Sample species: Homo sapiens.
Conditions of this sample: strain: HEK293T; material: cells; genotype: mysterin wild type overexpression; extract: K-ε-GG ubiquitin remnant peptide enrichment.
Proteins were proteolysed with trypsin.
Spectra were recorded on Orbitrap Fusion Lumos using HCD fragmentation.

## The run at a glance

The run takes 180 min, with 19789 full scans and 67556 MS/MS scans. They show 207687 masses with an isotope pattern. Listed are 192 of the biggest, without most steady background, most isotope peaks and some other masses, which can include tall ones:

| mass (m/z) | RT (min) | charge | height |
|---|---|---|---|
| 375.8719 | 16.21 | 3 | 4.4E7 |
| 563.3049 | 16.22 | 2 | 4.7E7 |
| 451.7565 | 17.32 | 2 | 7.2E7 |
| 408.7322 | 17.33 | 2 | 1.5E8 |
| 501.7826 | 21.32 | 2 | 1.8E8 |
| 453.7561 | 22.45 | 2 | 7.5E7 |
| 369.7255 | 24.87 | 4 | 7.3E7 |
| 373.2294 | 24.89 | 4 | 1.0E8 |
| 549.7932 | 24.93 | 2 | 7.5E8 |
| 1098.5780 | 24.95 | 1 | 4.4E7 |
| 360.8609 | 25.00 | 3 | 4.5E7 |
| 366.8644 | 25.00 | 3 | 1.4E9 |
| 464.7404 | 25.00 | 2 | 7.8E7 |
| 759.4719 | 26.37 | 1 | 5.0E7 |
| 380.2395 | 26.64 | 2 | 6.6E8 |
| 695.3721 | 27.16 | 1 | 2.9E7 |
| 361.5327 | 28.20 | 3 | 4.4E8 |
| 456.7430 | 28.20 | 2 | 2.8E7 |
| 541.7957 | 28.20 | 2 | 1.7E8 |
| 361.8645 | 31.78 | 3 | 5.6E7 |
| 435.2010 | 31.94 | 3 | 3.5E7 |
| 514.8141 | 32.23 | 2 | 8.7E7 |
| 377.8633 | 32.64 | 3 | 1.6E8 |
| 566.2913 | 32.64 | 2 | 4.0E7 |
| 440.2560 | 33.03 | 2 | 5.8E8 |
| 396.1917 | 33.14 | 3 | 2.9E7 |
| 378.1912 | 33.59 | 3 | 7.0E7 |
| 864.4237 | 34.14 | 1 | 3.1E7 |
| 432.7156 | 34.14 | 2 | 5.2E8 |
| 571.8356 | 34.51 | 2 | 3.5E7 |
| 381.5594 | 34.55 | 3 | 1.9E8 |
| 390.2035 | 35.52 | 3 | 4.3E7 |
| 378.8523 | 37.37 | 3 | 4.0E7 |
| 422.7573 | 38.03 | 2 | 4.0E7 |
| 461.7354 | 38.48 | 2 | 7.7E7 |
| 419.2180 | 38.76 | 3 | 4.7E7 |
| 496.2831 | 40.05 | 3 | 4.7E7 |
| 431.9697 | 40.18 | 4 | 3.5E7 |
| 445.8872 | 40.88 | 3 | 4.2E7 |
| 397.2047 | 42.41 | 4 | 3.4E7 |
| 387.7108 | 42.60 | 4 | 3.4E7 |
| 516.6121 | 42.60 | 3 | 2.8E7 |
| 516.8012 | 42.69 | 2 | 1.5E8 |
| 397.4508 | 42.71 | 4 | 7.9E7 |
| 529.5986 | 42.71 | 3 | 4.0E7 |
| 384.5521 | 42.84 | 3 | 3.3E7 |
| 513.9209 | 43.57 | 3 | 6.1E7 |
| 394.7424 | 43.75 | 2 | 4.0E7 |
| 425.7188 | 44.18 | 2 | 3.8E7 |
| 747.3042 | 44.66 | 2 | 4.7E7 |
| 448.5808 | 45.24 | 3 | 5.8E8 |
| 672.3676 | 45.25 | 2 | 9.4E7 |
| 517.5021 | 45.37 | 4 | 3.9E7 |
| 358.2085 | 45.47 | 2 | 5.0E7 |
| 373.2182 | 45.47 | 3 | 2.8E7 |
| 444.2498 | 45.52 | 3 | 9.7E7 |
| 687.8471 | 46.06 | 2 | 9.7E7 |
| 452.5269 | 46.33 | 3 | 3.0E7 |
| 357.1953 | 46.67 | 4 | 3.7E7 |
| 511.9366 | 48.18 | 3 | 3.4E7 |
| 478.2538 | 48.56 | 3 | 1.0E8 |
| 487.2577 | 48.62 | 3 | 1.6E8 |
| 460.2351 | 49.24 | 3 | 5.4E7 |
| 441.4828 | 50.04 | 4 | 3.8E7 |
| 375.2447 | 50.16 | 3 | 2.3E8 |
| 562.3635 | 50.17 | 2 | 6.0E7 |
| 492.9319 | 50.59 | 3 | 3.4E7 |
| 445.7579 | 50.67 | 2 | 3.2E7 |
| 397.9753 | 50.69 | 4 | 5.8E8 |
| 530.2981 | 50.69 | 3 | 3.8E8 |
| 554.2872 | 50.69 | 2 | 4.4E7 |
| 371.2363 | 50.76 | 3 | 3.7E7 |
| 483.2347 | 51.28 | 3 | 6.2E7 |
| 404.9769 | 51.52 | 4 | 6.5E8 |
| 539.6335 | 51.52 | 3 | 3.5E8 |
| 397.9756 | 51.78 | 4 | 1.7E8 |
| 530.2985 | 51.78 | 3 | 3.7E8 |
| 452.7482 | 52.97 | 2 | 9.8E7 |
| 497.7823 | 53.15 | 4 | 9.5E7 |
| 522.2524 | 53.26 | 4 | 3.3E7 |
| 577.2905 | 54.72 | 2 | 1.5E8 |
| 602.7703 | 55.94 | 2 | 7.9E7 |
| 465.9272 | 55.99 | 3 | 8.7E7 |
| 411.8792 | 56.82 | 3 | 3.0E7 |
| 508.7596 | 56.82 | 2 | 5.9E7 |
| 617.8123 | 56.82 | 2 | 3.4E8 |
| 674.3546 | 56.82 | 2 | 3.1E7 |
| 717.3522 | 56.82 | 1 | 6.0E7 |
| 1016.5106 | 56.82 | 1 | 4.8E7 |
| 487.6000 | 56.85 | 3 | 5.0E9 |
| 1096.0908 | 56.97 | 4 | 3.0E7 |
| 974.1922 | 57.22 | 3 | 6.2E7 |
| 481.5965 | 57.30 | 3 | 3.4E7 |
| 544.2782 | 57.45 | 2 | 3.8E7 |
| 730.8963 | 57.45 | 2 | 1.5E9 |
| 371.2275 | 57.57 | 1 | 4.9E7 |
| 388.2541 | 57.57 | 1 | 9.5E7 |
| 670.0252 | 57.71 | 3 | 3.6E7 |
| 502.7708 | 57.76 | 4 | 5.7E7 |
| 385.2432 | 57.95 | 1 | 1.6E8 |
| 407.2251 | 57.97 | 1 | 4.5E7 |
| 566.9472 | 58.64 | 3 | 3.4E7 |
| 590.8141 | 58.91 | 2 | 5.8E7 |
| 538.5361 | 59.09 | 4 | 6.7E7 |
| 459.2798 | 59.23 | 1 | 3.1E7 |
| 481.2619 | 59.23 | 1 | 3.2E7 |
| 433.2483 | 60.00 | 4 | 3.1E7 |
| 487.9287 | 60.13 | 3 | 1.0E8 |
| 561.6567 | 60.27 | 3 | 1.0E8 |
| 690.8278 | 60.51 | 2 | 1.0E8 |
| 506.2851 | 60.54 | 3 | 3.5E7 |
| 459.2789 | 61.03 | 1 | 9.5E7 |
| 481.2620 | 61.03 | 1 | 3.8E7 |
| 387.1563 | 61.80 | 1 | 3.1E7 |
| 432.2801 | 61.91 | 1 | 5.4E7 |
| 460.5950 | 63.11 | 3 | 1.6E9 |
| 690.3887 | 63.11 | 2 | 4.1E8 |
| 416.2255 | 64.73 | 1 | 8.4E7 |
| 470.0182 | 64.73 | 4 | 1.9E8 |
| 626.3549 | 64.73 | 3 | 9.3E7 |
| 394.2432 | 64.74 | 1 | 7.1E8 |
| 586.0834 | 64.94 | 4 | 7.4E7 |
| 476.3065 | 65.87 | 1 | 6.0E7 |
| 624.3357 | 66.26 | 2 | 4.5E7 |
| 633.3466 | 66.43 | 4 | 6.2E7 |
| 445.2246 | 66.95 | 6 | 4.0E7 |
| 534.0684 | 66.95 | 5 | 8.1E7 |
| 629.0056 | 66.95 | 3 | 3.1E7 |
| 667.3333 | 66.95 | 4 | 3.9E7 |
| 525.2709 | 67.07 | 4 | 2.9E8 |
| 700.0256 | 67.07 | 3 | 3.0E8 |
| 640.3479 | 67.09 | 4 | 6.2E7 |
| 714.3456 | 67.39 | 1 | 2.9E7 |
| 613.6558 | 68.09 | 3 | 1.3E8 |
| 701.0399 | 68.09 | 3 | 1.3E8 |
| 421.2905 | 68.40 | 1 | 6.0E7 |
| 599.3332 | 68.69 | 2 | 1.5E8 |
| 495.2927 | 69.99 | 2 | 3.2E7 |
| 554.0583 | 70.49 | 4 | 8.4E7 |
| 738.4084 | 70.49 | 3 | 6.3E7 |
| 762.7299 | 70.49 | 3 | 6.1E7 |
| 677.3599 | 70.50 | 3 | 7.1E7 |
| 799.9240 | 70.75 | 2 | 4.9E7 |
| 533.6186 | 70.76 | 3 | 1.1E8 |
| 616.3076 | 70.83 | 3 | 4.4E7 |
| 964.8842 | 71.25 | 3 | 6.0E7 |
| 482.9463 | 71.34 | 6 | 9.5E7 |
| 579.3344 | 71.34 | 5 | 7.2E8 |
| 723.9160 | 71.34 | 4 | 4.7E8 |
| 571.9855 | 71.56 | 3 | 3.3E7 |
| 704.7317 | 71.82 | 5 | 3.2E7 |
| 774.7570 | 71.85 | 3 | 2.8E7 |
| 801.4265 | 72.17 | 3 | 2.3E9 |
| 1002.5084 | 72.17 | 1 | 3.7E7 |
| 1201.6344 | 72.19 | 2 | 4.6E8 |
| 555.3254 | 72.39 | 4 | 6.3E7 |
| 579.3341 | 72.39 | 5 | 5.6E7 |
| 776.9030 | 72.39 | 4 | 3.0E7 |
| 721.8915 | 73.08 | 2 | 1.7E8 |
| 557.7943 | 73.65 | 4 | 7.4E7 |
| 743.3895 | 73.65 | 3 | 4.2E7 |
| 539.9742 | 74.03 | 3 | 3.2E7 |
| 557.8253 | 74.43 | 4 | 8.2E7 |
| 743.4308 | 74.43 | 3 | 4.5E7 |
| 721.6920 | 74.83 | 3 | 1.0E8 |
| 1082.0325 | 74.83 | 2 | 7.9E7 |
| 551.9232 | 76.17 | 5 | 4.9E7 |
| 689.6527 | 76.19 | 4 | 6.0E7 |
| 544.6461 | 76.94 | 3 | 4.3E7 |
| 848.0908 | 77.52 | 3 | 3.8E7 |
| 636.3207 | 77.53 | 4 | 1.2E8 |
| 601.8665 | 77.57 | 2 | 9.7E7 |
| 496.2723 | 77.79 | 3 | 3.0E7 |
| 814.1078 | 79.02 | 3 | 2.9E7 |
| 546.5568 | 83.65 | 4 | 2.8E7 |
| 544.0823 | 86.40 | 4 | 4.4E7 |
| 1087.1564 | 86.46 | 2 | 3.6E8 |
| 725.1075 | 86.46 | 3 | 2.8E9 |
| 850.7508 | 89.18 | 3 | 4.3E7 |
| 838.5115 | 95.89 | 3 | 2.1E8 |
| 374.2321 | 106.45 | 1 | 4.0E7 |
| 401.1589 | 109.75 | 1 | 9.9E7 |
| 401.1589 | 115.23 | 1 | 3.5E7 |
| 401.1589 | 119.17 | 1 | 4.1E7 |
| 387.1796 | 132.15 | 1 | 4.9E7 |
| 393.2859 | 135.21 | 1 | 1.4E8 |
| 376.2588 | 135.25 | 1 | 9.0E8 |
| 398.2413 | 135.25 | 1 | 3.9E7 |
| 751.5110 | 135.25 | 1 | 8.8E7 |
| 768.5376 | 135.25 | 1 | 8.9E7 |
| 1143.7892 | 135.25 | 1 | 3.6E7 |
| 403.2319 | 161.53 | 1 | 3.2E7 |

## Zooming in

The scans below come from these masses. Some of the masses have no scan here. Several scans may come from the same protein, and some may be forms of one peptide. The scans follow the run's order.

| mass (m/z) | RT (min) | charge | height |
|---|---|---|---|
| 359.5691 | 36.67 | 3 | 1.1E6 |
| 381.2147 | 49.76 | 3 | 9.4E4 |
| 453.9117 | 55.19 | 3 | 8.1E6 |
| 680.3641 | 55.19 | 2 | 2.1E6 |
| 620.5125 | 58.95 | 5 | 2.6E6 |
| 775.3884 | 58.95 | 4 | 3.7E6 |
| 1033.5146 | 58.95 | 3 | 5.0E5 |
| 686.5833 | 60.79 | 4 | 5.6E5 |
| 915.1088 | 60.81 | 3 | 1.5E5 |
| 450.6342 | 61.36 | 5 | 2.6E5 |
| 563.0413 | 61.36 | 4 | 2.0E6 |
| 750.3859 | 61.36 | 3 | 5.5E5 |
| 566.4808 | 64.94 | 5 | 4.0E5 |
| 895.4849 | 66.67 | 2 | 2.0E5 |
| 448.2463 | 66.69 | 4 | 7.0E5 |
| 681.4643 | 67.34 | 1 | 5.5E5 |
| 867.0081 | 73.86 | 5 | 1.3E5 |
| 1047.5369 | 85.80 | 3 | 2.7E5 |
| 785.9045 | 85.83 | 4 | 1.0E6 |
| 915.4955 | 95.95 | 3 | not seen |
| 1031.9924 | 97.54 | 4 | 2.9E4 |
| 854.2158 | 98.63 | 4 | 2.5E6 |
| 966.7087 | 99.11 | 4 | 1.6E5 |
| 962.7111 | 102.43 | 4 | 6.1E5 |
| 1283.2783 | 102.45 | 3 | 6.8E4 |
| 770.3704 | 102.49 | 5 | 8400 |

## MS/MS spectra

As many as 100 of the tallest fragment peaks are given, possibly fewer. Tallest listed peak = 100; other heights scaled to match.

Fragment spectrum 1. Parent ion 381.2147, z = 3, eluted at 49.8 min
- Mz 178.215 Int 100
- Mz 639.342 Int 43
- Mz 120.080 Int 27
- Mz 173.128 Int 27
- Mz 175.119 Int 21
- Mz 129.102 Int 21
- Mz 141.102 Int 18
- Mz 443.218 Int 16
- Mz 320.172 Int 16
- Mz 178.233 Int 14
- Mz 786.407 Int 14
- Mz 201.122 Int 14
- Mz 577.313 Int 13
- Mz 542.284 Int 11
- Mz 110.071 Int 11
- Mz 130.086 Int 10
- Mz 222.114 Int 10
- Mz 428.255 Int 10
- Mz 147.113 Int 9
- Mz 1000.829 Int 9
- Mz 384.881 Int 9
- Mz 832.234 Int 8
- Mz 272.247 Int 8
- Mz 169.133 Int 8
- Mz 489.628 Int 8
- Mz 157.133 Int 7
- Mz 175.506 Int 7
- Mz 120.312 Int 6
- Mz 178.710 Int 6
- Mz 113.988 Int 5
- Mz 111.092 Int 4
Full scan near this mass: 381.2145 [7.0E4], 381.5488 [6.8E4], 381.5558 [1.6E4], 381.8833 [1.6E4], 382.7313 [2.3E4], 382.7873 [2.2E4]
ID: LK(+114.04)FPVHMR (high)
Peak labels: 175.119: y1, 443.218: y3, 222.114: y3++, 542.284: y4, 639.342: y5, 320.172: y5++, 786.407: y6, 110.071: H immonium, 120.080: F immonium

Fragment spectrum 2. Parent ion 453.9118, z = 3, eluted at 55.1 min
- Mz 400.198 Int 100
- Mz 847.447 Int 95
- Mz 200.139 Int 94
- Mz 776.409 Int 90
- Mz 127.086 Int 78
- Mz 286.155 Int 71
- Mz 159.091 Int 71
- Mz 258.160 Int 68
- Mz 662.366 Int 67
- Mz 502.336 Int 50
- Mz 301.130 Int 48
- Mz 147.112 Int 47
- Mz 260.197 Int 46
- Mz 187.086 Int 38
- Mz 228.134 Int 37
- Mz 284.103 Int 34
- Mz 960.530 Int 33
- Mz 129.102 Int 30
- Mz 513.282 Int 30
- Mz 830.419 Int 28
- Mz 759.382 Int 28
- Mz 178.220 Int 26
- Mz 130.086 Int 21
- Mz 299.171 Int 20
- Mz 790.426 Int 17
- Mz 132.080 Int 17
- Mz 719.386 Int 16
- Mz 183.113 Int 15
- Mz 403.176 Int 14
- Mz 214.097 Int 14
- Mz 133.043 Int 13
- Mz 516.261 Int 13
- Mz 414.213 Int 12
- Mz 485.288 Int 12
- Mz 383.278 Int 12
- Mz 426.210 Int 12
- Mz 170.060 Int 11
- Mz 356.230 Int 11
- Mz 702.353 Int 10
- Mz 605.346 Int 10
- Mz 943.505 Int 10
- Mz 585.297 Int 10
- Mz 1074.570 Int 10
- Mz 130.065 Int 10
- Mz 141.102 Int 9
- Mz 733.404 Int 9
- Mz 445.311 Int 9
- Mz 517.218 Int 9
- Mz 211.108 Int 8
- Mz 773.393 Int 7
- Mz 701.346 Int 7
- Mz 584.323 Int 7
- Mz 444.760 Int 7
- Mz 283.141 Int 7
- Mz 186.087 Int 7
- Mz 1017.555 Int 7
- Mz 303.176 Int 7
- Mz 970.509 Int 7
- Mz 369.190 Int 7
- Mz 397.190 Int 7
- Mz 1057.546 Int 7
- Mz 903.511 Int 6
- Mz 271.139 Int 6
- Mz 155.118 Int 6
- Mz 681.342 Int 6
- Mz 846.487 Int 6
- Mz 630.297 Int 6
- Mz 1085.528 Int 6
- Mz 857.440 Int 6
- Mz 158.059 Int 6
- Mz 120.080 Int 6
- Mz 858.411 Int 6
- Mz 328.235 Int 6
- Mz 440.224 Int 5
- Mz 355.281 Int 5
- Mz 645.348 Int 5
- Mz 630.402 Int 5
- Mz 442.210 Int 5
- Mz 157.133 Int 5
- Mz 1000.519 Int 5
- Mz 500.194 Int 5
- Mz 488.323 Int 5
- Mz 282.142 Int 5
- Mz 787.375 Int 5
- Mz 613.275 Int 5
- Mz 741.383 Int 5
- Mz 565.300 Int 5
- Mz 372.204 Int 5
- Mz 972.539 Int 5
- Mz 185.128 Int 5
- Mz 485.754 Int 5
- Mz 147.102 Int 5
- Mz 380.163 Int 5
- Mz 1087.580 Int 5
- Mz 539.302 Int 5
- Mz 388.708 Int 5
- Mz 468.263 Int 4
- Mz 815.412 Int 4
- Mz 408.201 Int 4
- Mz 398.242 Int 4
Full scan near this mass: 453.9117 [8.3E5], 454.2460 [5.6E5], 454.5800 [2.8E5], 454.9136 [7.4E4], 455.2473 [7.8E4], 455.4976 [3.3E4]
ID: VWNLANC(+57.02)K(+114.04)LK (high)
Peak labels: 147.112: y1, 260.197: y2, 502.336: y3, 662.366: y4, 776.409: y5, 388.708: y5++, 847.447: y6, 960.530: y7, 1074.570: y8, 286.155: b2, 400.198: b3, 513.282: b4, 584.323: b5, 129.102: y1-H2O, 130.086: y1-NH3, 759.382: y5-NH3, 830.419: y6-NH3, 943.505: y7-NH3, 1057.546: y8-NH3, 681.342: b6-NH3, 258.160: a2, 372.204: a3, 485.288: a4, 157.133: int(LA-CO), 185.128: int(LA), 186.087: int(AN), 200.139: int(NL-CO), 228.134: int(NL), 299.171: int(NLA), 301.130: int(WN), 328.235: int(K(+114.04)L-CO), 356.230: int(K(+114.04)L), 403.176: int(C(+57.02)K(+114.04)), 414.213: int(WNL), 516.261: int(C(+57.02)K(+114.04)L), 517.218: int(NC(+57.02)K(+114.04)), 133.043: C(cam) immonium, 159.091: W immonium

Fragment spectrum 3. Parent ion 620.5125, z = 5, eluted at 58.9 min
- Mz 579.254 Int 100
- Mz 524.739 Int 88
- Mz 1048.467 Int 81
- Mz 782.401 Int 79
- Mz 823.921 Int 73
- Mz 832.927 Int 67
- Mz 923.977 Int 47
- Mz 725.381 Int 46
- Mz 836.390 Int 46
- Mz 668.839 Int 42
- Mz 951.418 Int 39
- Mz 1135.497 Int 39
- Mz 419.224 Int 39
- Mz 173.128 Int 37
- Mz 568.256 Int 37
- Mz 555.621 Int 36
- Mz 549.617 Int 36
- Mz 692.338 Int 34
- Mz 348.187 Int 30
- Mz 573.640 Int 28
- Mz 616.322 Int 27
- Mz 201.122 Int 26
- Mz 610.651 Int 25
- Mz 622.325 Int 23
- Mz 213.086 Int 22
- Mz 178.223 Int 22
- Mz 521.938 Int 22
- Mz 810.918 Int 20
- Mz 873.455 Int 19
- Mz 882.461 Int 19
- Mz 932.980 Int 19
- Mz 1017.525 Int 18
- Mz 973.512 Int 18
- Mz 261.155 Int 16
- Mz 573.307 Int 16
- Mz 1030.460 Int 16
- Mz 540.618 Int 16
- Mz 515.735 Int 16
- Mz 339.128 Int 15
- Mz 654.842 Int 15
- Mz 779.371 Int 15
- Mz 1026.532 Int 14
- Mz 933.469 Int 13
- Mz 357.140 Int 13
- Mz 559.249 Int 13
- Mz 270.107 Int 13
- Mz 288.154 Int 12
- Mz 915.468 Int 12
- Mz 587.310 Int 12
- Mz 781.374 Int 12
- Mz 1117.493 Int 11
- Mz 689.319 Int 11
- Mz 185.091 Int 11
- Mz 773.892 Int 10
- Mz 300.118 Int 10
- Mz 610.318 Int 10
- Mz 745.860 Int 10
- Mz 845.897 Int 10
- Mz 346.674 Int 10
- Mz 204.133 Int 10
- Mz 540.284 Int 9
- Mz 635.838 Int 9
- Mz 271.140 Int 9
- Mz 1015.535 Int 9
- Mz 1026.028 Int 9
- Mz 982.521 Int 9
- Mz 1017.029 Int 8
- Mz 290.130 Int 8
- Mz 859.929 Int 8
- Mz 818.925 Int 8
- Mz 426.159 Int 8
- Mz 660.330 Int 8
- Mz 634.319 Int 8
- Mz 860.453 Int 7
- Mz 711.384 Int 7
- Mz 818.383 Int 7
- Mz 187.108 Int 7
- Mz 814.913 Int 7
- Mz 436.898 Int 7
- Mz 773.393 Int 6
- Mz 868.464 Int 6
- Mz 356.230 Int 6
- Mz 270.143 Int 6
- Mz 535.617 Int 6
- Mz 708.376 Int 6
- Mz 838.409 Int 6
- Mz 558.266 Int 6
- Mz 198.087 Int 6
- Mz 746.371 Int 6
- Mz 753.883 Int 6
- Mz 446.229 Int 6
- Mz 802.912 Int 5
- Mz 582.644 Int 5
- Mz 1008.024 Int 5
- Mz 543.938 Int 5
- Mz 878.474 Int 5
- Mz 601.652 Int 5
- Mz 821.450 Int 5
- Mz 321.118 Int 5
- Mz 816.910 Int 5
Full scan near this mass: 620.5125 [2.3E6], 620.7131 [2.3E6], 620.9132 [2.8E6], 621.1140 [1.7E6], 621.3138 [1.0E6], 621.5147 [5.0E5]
ID: LK(+114.04)TNHIGHTGYLNTVTVSPDGSLC(+57.02)ASGGK (high)
Peak labels: 204.133: y2, 261.155: y3, 348.187: y4, 419.224: y5, 579.254: y6, 290.130: y6++, 692.338: y7, 346.674: y7++, 779.371: y8, 836.390: y9, 951.418: y10, 1048.467: y11, 524.739: y11++, 1135.497: y12, 568.256: y12++, 356.230: b2, 708.376: b5, 878.474: b7, 1015.535: b8, 587.310: b10++, 668.839: b11++, 446.229: b11+++, 725.381: b12++, 782.401: b13++, 521.938: b13+++, 832.927: b14++, 555.621: b14+++, 882.461: b15++, 932.980: b16++, 622.325: b16+++, 982.521: b17++, 1026.028: b18++, 187.108: y2-NH3, 818.383: y9-H2O, 1030.460: y11-H2O, 515.735: y11-H2O++, 1117.493: y12-H2O, 559.249: y12-H2O++, 660.330: b11-NH3++, 773.393: b13-H2O++, 773.892: b13-NH3++, 823.921: b14-H2O++, 873.455: b15-H2O++, 923.977: b16-H2O++, 973.512: b17-H2O++, 1017.029: b18-H2O++, 1017.525: b18-NH3++, 173.128: int(TV-CO), 185.091: int(SP), 201.122: int(TV), 213.086: int(PD), 270.107: int(PDG), 270.143: int(TVS-H2O), 288.154: int(TVS), 300.118: int(SPD), 357.140: int(SPDG), 1026.532: b18++ iso1

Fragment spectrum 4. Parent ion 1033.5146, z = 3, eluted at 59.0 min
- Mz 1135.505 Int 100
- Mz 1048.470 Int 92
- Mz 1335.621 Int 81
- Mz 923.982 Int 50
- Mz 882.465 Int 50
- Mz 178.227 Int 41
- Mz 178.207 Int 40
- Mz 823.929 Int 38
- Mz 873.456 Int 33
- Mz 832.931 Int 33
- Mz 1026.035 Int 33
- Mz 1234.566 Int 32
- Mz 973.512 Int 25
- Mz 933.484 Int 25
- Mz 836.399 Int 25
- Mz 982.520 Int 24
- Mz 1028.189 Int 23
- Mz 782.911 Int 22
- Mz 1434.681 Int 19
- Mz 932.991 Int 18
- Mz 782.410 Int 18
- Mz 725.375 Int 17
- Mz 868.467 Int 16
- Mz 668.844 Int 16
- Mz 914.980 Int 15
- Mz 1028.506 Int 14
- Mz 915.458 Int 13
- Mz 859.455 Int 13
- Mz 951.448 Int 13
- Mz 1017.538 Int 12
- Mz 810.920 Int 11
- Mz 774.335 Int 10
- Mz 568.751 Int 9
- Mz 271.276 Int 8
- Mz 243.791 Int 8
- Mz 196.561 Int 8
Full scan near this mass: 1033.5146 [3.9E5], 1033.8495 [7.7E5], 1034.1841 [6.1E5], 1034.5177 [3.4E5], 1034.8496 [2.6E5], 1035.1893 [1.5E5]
Same neutral mass as scan 3, in a different charge state and at about the same time. The peaks in common include that scan's b14++, b15++, b16++, b17++, b18++, y9, y11 and y12.
ID: LK(+114.04)TNHIGHTGYLNTVTVSPDGSLC(+57.02)ASGGK (fairly high)
Peak labels: 836.399: y9, 1048.470: y11, 1135.505: y12, 1234.566: y13, 1335.621: y14, 1434.681: y15, 668.844: b11++, 725.375: b12++, 782.410: b13++, 832.931: b14++, 882.465: b15++, 932.991: b16++, 982.520: b17++, 1026.035: b18++, 823.929: b14-H2O++, 873.456: b15-H2O++, 923.982: b16-H2O++, 973.512: b17-H2O++, 1017.538: b18-NH3++, 782.911: b13++ iso1, 933.484: b16++ iso1

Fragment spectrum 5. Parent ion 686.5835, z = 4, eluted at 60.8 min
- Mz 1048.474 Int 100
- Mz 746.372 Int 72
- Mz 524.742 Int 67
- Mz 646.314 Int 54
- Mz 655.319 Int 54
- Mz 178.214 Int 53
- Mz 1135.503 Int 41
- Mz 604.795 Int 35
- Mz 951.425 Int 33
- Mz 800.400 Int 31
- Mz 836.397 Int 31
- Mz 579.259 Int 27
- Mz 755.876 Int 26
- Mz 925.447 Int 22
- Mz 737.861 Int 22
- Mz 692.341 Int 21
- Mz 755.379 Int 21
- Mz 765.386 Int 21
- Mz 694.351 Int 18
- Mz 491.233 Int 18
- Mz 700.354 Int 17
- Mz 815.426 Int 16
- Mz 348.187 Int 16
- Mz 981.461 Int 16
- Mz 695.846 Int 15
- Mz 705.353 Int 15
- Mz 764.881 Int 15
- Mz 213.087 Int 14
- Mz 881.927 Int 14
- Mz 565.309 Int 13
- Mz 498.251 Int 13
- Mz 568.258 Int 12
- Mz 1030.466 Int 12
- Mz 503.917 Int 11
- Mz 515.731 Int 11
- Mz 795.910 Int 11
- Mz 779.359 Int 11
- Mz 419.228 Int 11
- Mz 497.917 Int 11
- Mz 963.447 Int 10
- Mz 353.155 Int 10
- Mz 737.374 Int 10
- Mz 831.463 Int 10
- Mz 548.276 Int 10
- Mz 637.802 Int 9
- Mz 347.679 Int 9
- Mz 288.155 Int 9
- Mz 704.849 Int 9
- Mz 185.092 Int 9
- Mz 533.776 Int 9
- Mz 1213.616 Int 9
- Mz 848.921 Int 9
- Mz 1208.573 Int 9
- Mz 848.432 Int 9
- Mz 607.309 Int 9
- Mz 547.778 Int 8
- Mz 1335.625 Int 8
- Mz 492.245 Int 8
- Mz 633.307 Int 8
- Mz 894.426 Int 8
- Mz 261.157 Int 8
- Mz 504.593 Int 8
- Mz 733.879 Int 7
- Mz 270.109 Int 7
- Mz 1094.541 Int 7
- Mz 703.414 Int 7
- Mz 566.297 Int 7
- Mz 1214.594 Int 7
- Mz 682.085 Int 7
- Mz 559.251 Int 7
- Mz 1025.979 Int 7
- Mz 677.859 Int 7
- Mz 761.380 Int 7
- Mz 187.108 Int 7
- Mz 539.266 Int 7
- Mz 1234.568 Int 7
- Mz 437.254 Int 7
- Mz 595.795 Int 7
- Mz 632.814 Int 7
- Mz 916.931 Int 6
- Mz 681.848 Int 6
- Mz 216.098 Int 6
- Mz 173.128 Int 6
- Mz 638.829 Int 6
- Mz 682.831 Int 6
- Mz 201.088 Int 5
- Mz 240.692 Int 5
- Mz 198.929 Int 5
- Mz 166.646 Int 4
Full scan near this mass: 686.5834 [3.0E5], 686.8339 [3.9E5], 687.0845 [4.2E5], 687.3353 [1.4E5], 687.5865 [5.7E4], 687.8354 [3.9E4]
Relative to scan 4, the neutral mass is about 355.22 Da lighter. The peaks in common include scan 4's y9, y11, y12, y13 and y14. Moved by the same mass, divided by the ion's charge: scan 4's b11++ to 491.233 (b9++ here), b12++ to 547.778 (b10++ here), b13++ to 604.795 (b11++ here), b14++ to 655.319 (b12++ here), b15++ to 704.849 (b13++ here).
ID: TNHIGHTGYLNTVTVSPDGSLC(+57.02)ASGGK (high)
Peak labels: 261.157: y3, 348.187: y4, 419.228: y5, 579.259: y6, 692.341: y7, 779.359: y8, 836.397: y9, 951.425: y10, 1048.474: y11, 524.742: y11++, 1135.503: y12, 568.258: y12++, 1234.568: y13, 1335.625: y14, 881.927: y18++, 632.814: y25++++, 216.098: b2, 353.155: b3, 761.380: b7, 981.461: b9, 491.233: b9++, 1094.541: b10, 547.778: b10++, 1208.573: b11, 604.795: b11++, 655.319: b12++, 704.849: b13++, 755.379: b14++, 503.917: b14+++, 848.432: b16++, 187.108: y2-NH3, 1030.466: y11-H2O, 515.731: y11-H2O++, 559.251: y12-H2O++, 963.447: b9-H2O, 539.266: b10-NH3++, 595.795: b11-H2O++, 646.314: b12-H2O++, 695.846: b13-H2O++, 746.372: b14-H2O++, 795.910: b15-H2O++, 682.085: prec-H2O++++, 185.092: int(SP), 213.087: int(PD), 270.109: int(PDG), 288.155: int(TVS), 492.245: int(YLNT), 548.276: b10++ iso1, 705.353: b13++ iso1, 755.876: b14++ iso1

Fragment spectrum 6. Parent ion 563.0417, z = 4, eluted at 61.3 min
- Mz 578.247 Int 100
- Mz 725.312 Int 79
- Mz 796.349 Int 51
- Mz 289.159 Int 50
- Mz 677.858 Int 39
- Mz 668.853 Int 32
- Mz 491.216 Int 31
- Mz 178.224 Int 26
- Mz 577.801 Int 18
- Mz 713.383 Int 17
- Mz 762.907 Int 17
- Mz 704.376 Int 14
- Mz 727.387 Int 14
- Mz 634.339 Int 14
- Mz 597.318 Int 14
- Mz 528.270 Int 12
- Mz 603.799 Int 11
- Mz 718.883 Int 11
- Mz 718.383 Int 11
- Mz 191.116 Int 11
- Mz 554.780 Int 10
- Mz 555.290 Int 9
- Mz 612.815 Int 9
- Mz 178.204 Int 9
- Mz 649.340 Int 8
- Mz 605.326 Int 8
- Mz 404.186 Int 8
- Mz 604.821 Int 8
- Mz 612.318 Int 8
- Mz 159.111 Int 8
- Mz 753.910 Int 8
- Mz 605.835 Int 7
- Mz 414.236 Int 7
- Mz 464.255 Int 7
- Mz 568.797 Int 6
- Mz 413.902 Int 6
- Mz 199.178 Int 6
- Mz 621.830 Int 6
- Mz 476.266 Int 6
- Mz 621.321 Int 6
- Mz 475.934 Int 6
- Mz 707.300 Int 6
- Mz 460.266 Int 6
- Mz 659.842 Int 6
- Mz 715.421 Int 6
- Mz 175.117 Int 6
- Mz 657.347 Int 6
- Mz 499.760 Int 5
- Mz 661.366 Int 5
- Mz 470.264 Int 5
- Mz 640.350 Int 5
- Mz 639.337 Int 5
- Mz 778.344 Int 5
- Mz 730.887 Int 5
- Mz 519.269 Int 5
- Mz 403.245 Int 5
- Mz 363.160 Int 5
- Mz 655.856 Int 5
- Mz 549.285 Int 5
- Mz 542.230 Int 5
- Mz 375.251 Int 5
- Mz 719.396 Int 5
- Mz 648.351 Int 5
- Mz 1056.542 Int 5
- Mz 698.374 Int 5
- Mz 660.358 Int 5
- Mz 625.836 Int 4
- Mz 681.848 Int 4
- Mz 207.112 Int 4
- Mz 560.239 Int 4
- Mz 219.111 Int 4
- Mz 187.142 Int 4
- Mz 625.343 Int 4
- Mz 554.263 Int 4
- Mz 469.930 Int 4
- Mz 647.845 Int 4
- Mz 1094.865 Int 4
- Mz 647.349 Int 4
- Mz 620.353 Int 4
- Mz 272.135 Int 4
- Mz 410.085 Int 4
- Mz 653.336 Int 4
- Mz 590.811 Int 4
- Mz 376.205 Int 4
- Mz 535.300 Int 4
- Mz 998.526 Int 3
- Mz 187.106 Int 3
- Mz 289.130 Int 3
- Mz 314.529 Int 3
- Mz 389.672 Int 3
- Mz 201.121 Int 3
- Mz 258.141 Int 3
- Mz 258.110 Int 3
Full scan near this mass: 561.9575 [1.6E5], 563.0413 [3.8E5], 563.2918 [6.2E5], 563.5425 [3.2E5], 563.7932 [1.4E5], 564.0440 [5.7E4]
ID: RFVGHTK(+114.04)DVLSVAFSSDNR (high)
Peak labels: 175.117: y1, 289.159: y2, 404.186: y3, 491.216: y4, 578.247: y5, 725.312: y6, 363.160: y6++, 796.349: y7, 403.245: b3, 460.266: b4, 597.318: b5, 698.374: b6, 528.270: b8++, 577.801: b9++, 634.339: b10++, 677.858: b11++, 727.387: b12++, 762.907: b13++, 272.135: y2-NH3, 560.239: y5-H2O, 707.300: y6-H2O, 778.344: y7-H2O, 389.672: y7-H2O++, 519.269: b8-H2O++, 568.797: b9-H2O++, 625.343: b10-H2O++, 625.836: b10-NH3++, 668.853: b11-H2O++, 718.383: b12-H2O++, 718.883: b12-NH3++, 753.910: b13-H2O++, 375.251: a3, 159.111: int(SV-CO), 187.106: int(SV), 191.116: int(AF-CO), 201.121: int(LS), 219.111: int(AF), 258.141: int(SVA)

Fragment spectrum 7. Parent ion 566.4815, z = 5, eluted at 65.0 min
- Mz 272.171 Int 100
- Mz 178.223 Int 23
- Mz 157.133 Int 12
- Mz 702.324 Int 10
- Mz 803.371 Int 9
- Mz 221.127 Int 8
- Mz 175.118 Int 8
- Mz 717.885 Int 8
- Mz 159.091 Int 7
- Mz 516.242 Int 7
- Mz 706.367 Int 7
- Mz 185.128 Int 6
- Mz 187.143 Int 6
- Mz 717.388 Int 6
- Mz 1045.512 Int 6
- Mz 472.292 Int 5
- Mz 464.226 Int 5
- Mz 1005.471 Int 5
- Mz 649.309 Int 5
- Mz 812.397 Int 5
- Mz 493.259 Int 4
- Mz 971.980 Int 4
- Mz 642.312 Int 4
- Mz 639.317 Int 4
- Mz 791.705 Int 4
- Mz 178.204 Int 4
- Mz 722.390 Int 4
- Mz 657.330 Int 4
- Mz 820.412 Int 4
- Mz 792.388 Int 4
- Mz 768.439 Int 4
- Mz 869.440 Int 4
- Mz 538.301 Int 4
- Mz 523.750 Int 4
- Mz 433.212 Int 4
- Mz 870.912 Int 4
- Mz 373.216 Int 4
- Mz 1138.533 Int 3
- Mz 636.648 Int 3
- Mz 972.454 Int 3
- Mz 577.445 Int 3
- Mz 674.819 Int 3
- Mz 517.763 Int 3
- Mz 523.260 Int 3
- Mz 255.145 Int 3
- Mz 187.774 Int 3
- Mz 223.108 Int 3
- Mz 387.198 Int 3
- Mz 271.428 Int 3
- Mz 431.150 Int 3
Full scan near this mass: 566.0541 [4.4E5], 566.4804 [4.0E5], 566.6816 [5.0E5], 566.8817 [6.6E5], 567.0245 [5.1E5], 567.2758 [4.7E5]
ID: IAPN(+0.98)GRPFFIDHNTK(+114.04)TTTWEDPR (medium); alternatively IAPNGRPFFIDHN(+0.98)TK(+114.04)TTTWEDPR (very low)
Peak labels for the leading candidate: 175.118: y1, 272.171: y2, 387.198: y3, 516.242: y4, 702.324: y5, 803.371: y6, 1005.471: y8, 674.819: y10++, 792.388: y18+++, 185.128: b2, 255.145: y2-NH3, 157.133: a2, 523.260: int(PN(+0.98)GRP), 159.091: W immonium

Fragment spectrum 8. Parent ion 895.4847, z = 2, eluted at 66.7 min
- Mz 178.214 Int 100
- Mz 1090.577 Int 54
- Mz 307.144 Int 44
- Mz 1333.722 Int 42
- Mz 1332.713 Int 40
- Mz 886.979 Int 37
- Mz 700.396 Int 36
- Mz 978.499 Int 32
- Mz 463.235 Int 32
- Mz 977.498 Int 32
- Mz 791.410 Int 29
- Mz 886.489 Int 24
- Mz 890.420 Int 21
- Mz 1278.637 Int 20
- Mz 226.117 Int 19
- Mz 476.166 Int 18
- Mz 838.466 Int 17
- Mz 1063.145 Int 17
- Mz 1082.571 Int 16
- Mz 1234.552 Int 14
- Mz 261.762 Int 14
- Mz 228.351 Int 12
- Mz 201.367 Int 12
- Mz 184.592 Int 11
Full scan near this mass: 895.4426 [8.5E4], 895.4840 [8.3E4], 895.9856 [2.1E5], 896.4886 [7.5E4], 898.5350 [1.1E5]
ID: DKTIK(+114.04)LWNTLGVC(+57.02)K (fairly high)
Peak labels: 307.144: y2, 463.235: y4, 791.410: y7, 977.498: y8, 1090.577: y9, 1332.713: y10, 700.396: b5, 226.117: b2-H2O, 886.489: prec-H2O++, 886.979: prec-NH3++, 978.499: y8 iso1, 1333.722: y10 iso1

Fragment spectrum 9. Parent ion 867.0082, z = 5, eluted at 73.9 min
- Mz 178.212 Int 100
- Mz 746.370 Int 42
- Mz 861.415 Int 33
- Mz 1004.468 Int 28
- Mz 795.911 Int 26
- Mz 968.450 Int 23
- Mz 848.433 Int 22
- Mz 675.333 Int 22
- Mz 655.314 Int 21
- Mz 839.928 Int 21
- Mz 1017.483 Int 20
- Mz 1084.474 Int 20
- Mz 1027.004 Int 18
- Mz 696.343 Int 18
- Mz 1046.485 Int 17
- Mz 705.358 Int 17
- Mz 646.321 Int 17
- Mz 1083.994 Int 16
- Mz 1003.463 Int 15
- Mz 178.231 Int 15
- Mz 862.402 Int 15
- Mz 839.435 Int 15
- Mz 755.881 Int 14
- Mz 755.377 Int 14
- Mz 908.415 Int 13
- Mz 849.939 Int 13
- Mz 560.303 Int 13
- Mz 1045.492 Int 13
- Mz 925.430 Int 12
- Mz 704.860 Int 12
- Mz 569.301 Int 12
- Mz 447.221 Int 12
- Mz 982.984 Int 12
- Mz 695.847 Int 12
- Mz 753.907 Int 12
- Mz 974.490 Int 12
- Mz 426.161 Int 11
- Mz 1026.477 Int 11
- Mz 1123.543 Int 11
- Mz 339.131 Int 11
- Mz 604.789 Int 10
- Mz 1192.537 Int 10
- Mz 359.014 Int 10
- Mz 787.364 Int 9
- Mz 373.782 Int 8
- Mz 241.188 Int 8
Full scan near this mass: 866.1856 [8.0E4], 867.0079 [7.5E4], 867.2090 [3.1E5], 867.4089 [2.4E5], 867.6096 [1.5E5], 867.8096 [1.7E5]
Compared with scan 5, this peptide measures about 1587.70 Da heavier. The peaks in common include scan 5's b11++, b12++, b13++, b14++ and b16++.
ID: TNHIGHTGYLNTVTVSPDGSLC(+57.02)ASGGK(+114.04)DGQAM(+15.99)LWDLNEGK (fairly high)
Peak labels: 447.221: y4, 560.303: y5, 675.333: y6, 861.415: y7, 974.490: y8, 968.450: y17++, 1083.994: y19++, 908.415: y25+++, 604.789: b11++, 655.314: b12++, 704.860: b13++, 755.377: b14++, 848.433: b16++, 982.984: b19++, 1026.477: b20++, 1004.468: b29+++, 646.321: b12-H2O++, 695.847: b13-H2O++, 696.343: b13-NH3++, 746.370: b14-H2O++, 795.911: b15-H2O++, 839.435: b16-H2O++, 839.928: b16-NH3++, 1017.483: b20-H2O++, 705.358: b13++ iso1, 755.881: b14++ iso1

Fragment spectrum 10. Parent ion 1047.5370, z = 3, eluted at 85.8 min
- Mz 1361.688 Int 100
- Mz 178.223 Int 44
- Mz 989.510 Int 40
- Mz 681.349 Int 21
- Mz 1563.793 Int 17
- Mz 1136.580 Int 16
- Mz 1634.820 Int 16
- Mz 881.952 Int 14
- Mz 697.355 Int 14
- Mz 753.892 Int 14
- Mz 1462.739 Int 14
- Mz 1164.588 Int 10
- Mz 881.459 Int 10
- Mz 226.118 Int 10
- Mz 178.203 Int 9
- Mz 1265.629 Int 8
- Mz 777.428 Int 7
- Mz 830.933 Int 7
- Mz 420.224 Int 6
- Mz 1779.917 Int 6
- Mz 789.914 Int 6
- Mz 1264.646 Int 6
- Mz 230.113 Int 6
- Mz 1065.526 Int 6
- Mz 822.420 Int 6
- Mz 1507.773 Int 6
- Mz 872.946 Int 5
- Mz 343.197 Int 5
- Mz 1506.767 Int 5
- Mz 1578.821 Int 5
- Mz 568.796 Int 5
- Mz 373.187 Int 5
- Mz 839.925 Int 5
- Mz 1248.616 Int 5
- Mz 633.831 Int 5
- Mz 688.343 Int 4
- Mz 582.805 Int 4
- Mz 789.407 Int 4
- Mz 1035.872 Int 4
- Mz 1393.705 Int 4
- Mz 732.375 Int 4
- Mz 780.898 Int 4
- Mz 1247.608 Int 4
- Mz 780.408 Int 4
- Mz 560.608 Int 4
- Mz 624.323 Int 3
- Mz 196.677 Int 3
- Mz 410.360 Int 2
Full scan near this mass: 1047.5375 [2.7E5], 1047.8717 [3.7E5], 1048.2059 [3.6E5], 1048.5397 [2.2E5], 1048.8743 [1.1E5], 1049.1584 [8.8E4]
ID: GTLK(+114.04)GHNGWVTQIATTPQFPDMILSASR (high)
Peak labels: 420.224: y4, 777.428: y7, 989.510: y9, 1136.580: y10, 568.796: y10++, 1264.646: y11, 1361.688: y12, 681.349: y12++, 1462.739: y13, 1563.793: y14, 1634.820: y15, 822.420: b7, 1065.526: b9, 1164.588: b10, 582.805: b10++, 1265.629: b11, 1393.705: b12, 697.355: b12++, 1506.767: b13, 753.892: b13++, 789.407: b14++, 839.925: b15++, 1779.917: b16, 1247.608: b11-H2O, 1248.616: b11-NH3, 624.323: b11-H2O++, 688.343: b12-H2O++, 780.408: b14-H2O++, 780.898: b14-NH3++, 830.933: b15-H2O++, 881.459: b16-H2O++, 881.952: b16-NH3++, 226.118: int(PQ), 230.113: int(TQ), 343.197: int(TQI), 373.187: int(PQF), 789.914: b14++ iso1, 1507.773: b13 iso1

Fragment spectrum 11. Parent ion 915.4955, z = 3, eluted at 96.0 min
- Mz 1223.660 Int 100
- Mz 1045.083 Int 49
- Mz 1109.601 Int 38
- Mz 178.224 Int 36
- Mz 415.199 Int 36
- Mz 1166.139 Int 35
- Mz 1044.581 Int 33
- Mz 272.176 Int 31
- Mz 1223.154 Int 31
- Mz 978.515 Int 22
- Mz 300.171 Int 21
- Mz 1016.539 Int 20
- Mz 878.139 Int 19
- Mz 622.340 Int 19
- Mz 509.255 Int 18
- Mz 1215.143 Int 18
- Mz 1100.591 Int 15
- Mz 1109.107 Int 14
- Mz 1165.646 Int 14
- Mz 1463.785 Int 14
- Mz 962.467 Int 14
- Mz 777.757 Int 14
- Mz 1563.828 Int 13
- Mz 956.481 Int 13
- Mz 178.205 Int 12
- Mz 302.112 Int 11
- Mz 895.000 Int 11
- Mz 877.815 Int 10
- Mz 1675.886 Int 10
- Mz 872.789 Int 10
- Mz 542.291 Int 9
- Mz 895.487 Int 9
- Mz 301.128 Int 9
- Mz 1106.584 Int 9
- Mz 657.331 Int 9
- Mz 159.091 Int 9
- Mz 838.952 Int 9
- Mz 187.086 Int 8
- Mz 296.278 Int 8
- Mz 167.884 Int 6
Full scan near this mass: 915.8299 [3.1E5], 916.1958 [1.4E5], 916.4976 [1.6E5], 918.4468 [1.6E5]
ID: IWDLEGK(+114.04)IIVDELKQEVISTSSK (high)
Peak labels: 509.255: y5, 622.340: y6, 978.515: y9, 1675.886: y15, 895.000: y16++, 1044.581: y18++, 1109.107: y19++, 1165.646: y20++, 1223.154: y21++, 300.171: b2, 415.199: b3, 657.331: b5, 956.481: b7, 1100.591: y19-NH3++, 1109.601: b18-H2O++, 272.176: a2, 302.112: int(WD), 542.291: int(LEGK(+114.04)), 159.091: W immonium, 1045.083: y18++ iso1, 1166.139: y20++ iso1

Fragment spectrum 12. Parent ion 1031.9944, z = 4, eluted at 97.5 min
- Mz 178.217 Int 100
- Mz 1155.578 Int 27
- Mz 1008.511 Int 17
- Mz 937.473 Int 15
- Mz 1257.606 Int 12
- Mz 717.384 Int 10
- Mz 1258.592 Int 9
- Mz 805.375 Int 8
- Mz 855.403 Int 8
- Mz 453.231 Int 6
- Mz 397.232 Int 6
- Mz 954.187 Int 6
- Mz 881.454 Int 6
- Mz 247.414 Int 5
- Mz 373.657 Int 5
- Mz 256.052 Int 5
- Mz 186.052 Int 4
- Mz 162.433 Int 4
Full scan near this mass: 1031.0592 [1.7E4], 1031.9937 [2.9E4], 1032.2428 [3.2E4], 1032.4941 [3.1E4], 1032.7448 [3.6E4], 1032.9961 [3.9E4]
ID: (-17.03)-QEVISTSSK(+114.04)AEPPQC(+57.02)TSLAWSADGQTLFAGYTDNLVR (low)
Peak labels: 717.384: y6, 937.473: y8, 1008.511: y9, 1155.578: y10, 453.231: b4, 1257.606: b11

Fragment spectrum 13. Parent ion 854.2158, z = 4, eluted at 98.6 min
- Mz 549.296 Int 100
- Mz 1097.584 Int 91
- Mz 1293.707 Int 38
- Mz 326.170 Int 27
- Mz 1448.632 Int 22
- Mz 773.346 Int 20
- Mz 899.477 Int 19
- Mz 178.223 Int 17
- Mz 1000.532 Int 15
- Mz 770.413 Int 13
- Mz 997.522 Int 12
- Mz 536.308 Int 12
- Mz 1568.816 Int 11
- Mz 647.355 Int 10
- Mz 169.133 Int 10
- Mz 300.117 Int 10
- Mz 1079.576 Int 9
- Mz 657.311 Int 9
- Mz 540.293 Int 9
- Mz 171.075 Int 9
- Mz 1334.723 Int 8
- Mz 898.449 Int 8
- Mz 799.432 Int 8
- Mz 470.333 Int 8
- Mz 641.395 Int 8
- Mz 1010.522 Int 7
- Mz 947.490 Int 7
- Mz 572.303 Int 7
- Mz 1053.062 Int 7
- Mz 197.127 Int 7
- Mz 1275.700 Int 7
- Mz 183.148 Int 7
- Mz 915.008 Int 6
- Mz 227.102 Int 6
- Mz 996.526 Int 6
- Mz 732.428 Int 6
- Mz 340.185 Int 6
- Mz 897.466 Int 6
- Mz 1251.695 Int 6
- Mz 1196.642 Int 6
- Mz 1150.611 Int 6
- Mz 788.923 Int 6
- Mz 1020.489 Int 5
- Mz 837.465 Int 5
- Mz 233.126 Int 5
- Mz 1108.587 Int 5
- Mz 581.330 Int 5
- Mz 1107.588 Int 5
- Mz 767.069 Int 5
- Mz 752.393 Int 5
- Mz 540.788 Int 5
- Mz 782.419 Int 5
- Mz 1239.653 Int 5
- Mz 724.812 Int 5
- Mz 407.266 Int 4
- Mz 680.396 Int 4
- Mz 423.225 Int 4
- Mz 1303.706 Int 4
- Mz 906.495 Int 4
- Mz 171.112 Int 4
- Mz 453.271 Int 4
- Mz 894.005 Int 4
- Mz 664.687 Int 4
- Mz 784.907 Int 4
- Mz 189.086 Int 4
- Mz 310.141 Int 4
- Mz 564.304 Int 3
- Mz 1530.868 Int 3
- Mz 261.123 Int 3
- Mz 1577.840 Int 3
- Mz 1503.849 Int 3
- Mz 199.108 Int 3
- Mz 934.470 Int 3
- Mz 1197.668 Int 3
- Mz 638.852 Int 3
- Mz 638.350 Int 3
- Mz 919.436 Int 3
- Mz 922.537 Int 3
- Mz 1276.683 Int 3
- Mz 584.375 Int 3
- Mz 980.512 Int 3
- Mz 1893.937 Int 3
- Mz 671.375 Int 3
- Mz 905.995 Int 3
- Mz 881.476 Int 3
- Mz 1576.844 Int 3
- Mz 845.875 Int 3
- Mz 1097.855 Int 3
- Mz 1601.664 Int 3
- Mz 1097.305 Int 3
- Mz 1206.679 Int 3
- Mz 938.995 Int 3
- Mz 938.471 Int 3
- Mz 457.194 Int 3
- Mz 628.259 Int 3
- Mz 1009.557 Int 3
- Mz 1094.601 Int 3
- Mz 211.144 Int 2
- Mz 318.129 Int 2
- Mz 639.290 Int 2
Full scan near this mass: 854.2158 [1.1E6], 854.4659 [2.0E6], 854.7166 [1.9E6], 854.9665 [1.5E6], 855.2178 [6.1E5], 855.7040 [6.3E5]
ID: not identified

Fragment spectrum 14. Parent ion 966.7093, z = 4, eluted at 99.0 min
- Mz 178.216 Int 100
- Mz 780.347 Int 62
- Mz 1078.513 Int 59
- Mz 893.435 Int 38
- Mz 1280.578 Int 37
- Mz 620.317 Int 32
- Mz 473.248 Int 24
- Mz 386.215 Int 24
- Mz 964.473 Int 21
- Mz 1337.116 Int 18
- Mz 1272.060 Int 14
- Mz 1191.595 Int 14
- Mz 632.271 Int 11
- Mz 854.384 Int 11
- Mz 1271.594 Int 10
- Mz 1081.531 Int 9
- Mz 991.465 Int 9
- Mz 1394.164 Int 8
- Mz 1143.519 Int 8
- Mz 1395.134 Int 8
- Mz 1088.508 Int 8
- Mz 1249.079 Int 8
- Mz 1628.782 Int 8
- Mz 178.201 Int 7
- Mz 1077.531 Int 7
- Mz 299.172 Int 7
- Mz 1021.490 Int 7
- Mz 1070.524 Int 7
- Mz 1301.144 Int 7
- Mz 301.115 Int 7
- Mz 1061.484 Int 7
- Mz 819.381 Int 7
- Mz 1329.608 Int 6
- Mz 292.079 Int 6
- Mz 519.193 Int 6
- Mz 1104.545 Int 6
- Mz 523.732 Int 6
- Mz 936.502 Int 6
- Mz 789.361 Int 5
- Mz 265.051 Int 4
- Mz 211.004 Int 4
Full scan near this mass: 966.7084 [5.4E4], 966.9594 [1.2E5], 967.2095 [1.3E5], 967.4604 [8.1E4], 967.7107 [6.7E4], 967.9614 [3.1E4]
ID: DGQAM(+15.99)LWDLNEGK(+114.04)HLYTLDGGDIINALC(+57.02)FSPNR (fairly high)
Peak labels: 386.215: y3, 473.248: y4, 620.317: y5, 780.347: y6, 893.435: y7, 964.473: y8, 1078.513: y9, 1191.595: y10, 301.115: b3, 519.193: b5, 632.271: b6, 1280.578: b22++, 1337.116: b23++, 1061.484: y9-NH3, 854.384: b14-H2O++, 1272.060: b22-NH3++, 299.172: int(INA)

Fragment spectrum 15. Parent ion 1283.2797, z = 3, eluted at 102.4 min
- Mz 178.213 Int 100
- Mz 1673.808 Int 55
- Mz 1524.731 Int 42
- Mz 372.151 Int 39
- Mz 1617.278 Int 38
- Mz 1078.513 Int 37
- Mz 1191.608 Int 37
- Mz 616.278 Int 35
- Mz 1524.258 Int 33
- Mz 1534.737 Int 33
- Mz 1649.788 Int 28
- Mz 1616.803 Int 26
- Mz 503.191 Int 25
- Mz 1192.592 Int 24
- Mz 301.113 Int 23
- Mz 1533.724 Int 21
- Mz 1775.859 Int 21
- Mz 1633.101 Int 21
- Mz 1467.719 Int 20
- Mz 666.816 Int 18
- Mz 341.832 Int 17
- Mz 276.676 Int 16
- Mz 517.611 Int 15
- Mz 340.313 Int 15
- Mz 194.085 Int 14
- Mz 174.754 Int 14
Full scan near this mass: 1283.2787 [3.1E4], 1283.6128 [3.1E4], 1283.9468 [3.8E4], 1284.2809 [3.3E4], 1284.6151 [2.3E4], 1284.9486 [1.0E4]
Relative to scan 14, this peptide measures about 15.99 Da lighter. Shared peaks include that scan's b3, y9 and y10. Moved by the same mass: scan 14's b5 to 503.191, b6 to 616.278.
ID: DGQAMLWDLNEGK(+114.04)HLYTLDGGDIINALC(+57.02)FSPNR (fairly high)
Peak labels: 1078.513: y9, 1191.608: y10, 1533.724: y14, 1616.803: y27++, 301.113: b3, 372.151: b4, 503.191: b5, 616.278: b6, 1534.737: b27++

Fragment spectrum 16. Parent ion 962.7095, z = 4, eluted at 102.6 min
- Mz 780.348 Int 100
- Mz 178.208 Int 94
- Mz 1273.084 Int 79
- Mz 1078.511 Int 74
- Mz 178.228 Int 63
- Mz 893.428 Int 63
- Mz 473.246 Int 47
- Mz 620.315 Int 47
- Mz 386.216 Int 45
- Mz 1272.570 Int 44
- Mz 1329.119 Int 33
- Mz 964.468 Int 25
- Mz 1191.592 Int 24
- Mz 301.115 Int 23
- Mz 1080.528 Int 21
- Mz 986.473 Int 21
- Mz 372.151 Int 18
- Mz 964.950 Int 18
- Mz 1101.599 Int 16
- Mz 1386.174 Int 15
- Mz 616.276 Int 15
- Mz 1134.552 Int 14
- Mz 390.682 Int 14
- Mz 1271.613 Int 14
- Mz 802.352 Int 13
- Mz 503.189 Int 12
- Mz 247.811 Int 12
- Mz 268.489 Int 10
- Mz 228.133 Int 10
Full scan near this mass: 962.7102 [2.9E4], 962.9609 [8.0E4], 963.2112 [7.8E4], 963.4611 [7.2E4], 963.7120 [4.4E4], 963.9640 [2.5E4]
The same neutral mass as scan 15, at another charge and at about the same time. The peaks in common include scan 15's b3, b4, b5, b6, y9 and y10.
ID: DGQAMLWDLNEGK(+114.04)HLYTLDGGDIINALC(+57.02)FSPNR (fairly high)
Peak labels: 386.216: y3, 473.246: y4, 620.315: y5, 780.348: y6, 390.682: y6++, 893.428: y7, 964.468: y8, 1078.511: y9, 1191.592: y10, 301.115: b3, 372.151: b4, 503.189: b5, 616.276: b6, 802.352: b7, 1272.570: b22++, 1329.119: b23++, 228.133: int(LN)

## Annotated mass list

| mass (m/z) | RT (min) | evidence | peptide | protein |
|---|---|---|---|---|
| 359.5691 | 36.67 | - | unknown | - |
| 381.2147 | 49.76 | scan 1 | LK(+114.04)FPVHMR | NEDD4L |
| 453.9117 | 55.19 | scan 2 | VWNLANC(+57.02)K(+114.04)LK | RACK1 |
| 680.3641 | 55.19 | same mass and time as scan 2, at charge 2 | VWNLANC(+57.02)K(+114.04)LK | RACK1 |
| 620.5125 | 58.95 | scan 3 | LK(+114.04)TNHIGHTGYLNTVTVSPDGSLC(+57.02)ASGGK | RACK1 |
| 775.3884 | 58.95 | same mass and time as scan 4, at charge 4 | LK(+114.04)TNHIGHTGYLNTVTVSPDGSLC(+57.02)ASGGK | RACK1 |
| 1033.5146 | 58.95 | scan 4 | LK(+114.04)TNHIGHTGYLNTVTVSPDGSLC(+57.02)ASGGK | RACK1 |
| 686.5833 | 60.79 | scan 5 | TNHIGHTGYLNTVTVSPDGSLC(+57.02)ASGGK | RACK1 |
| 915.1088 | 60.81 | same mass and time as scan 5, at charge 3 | TNHIGHTGYLNTVTVSPDGSLC(+57.02)ASGGK | RACK1 |
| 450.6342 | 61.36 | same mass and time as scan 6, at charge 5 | RFVGHTK(+114.04)DVLSVAFSSDNR | RACK1 |
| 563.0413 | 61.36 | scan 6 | RFVGHTK(+114.04)DVLSVAFSSDNR | RACK1 |
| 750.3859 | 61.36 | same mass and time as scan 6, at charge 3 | RFVGHTK(+114.04)DVLSVAFSSDNR | RACK1 |
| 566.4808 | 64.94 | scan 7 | IAPN(+0.98)GRPFFIDHNTK(+114.04)TTTWEDPR (uncertain) | NEDD4L |
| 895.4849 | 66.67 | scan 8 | DKTIK(+114.04)LWNTLGVC(+57.02)K | RACK1 |
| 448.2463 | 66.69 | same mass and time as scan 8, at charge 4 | DKTIK(+114.04)LWNTLGVC(+57.02)K | RACK1 |
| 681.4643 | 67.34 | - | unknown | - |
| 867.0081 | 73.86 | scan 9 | TNHIGHTGYLNTVTVSPDGSLC(+57.02)ASGGK(+114.04)DGQAM(+15.99)LWDLNEGK | RACK1 |
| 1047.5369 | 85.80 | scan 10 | GTLK(+114.04)GHNGWVTQIATTPQFPDMILSASR | RACK1 |
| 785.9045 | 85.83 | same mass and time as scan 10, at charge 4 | GTLK(+114.04)GHNGWVTQIATTPQFPDMILSASR | RACK1 |
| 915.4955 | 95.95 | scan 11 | IWDLEGK(+114.04)IIVDELKQEVISTSSK | RACK1 |
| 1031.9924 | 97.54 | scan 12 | (-17.03)-QEVISTSSK(+114.04)AEPPQC(+57.02)TSLAWSADGQTLFAGYTDNLVR (uncertain) | RACK1, if the peptide is right |
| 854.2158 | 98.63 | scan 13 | unknown | - |
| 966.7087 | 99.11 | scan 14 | DGQAM(+15.99)LWDLNEGK(+114.04)HLYTLDGGDIINALC(+57.02)FSPNR | RACK1 |
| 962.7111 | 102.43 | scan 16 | DGQAMLWDLNEGK(+114.04)HLYTLDGGDIINALC(+57.02)FSPNR | RACK1 |
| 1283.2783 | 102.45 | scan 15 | DGQAMLWDLNEGK(+114.04)HLYTLDGGDIINALC(+57.02)FSPNR | RACK1 |
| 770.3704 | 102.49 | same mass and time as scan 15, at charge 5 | DGQAMLWDLNEGK(+114.04)HLYTLDGGDIINALC(+57.02)FSPNR | RACK1 |

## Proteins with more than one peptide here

- Scans 1 and 7: 2 peptides of E3 ubiquitin-protein ligase NEDD4-like (NEDD4L, Q96PU5). These scans cover residues 507-537 of its 975 residues.
- Scans 2, 3, 4, 5, 6, 8, 9, 10, 11, 14, 15 and 16: 9 peptides of Small ribosomal subunit protein RACK1 (RACK1, P63244). These scans cover residues 9-36, 100-118, 126-139, 176-245 and 258-280 of its 317 residues. Scan 12 may belong here too.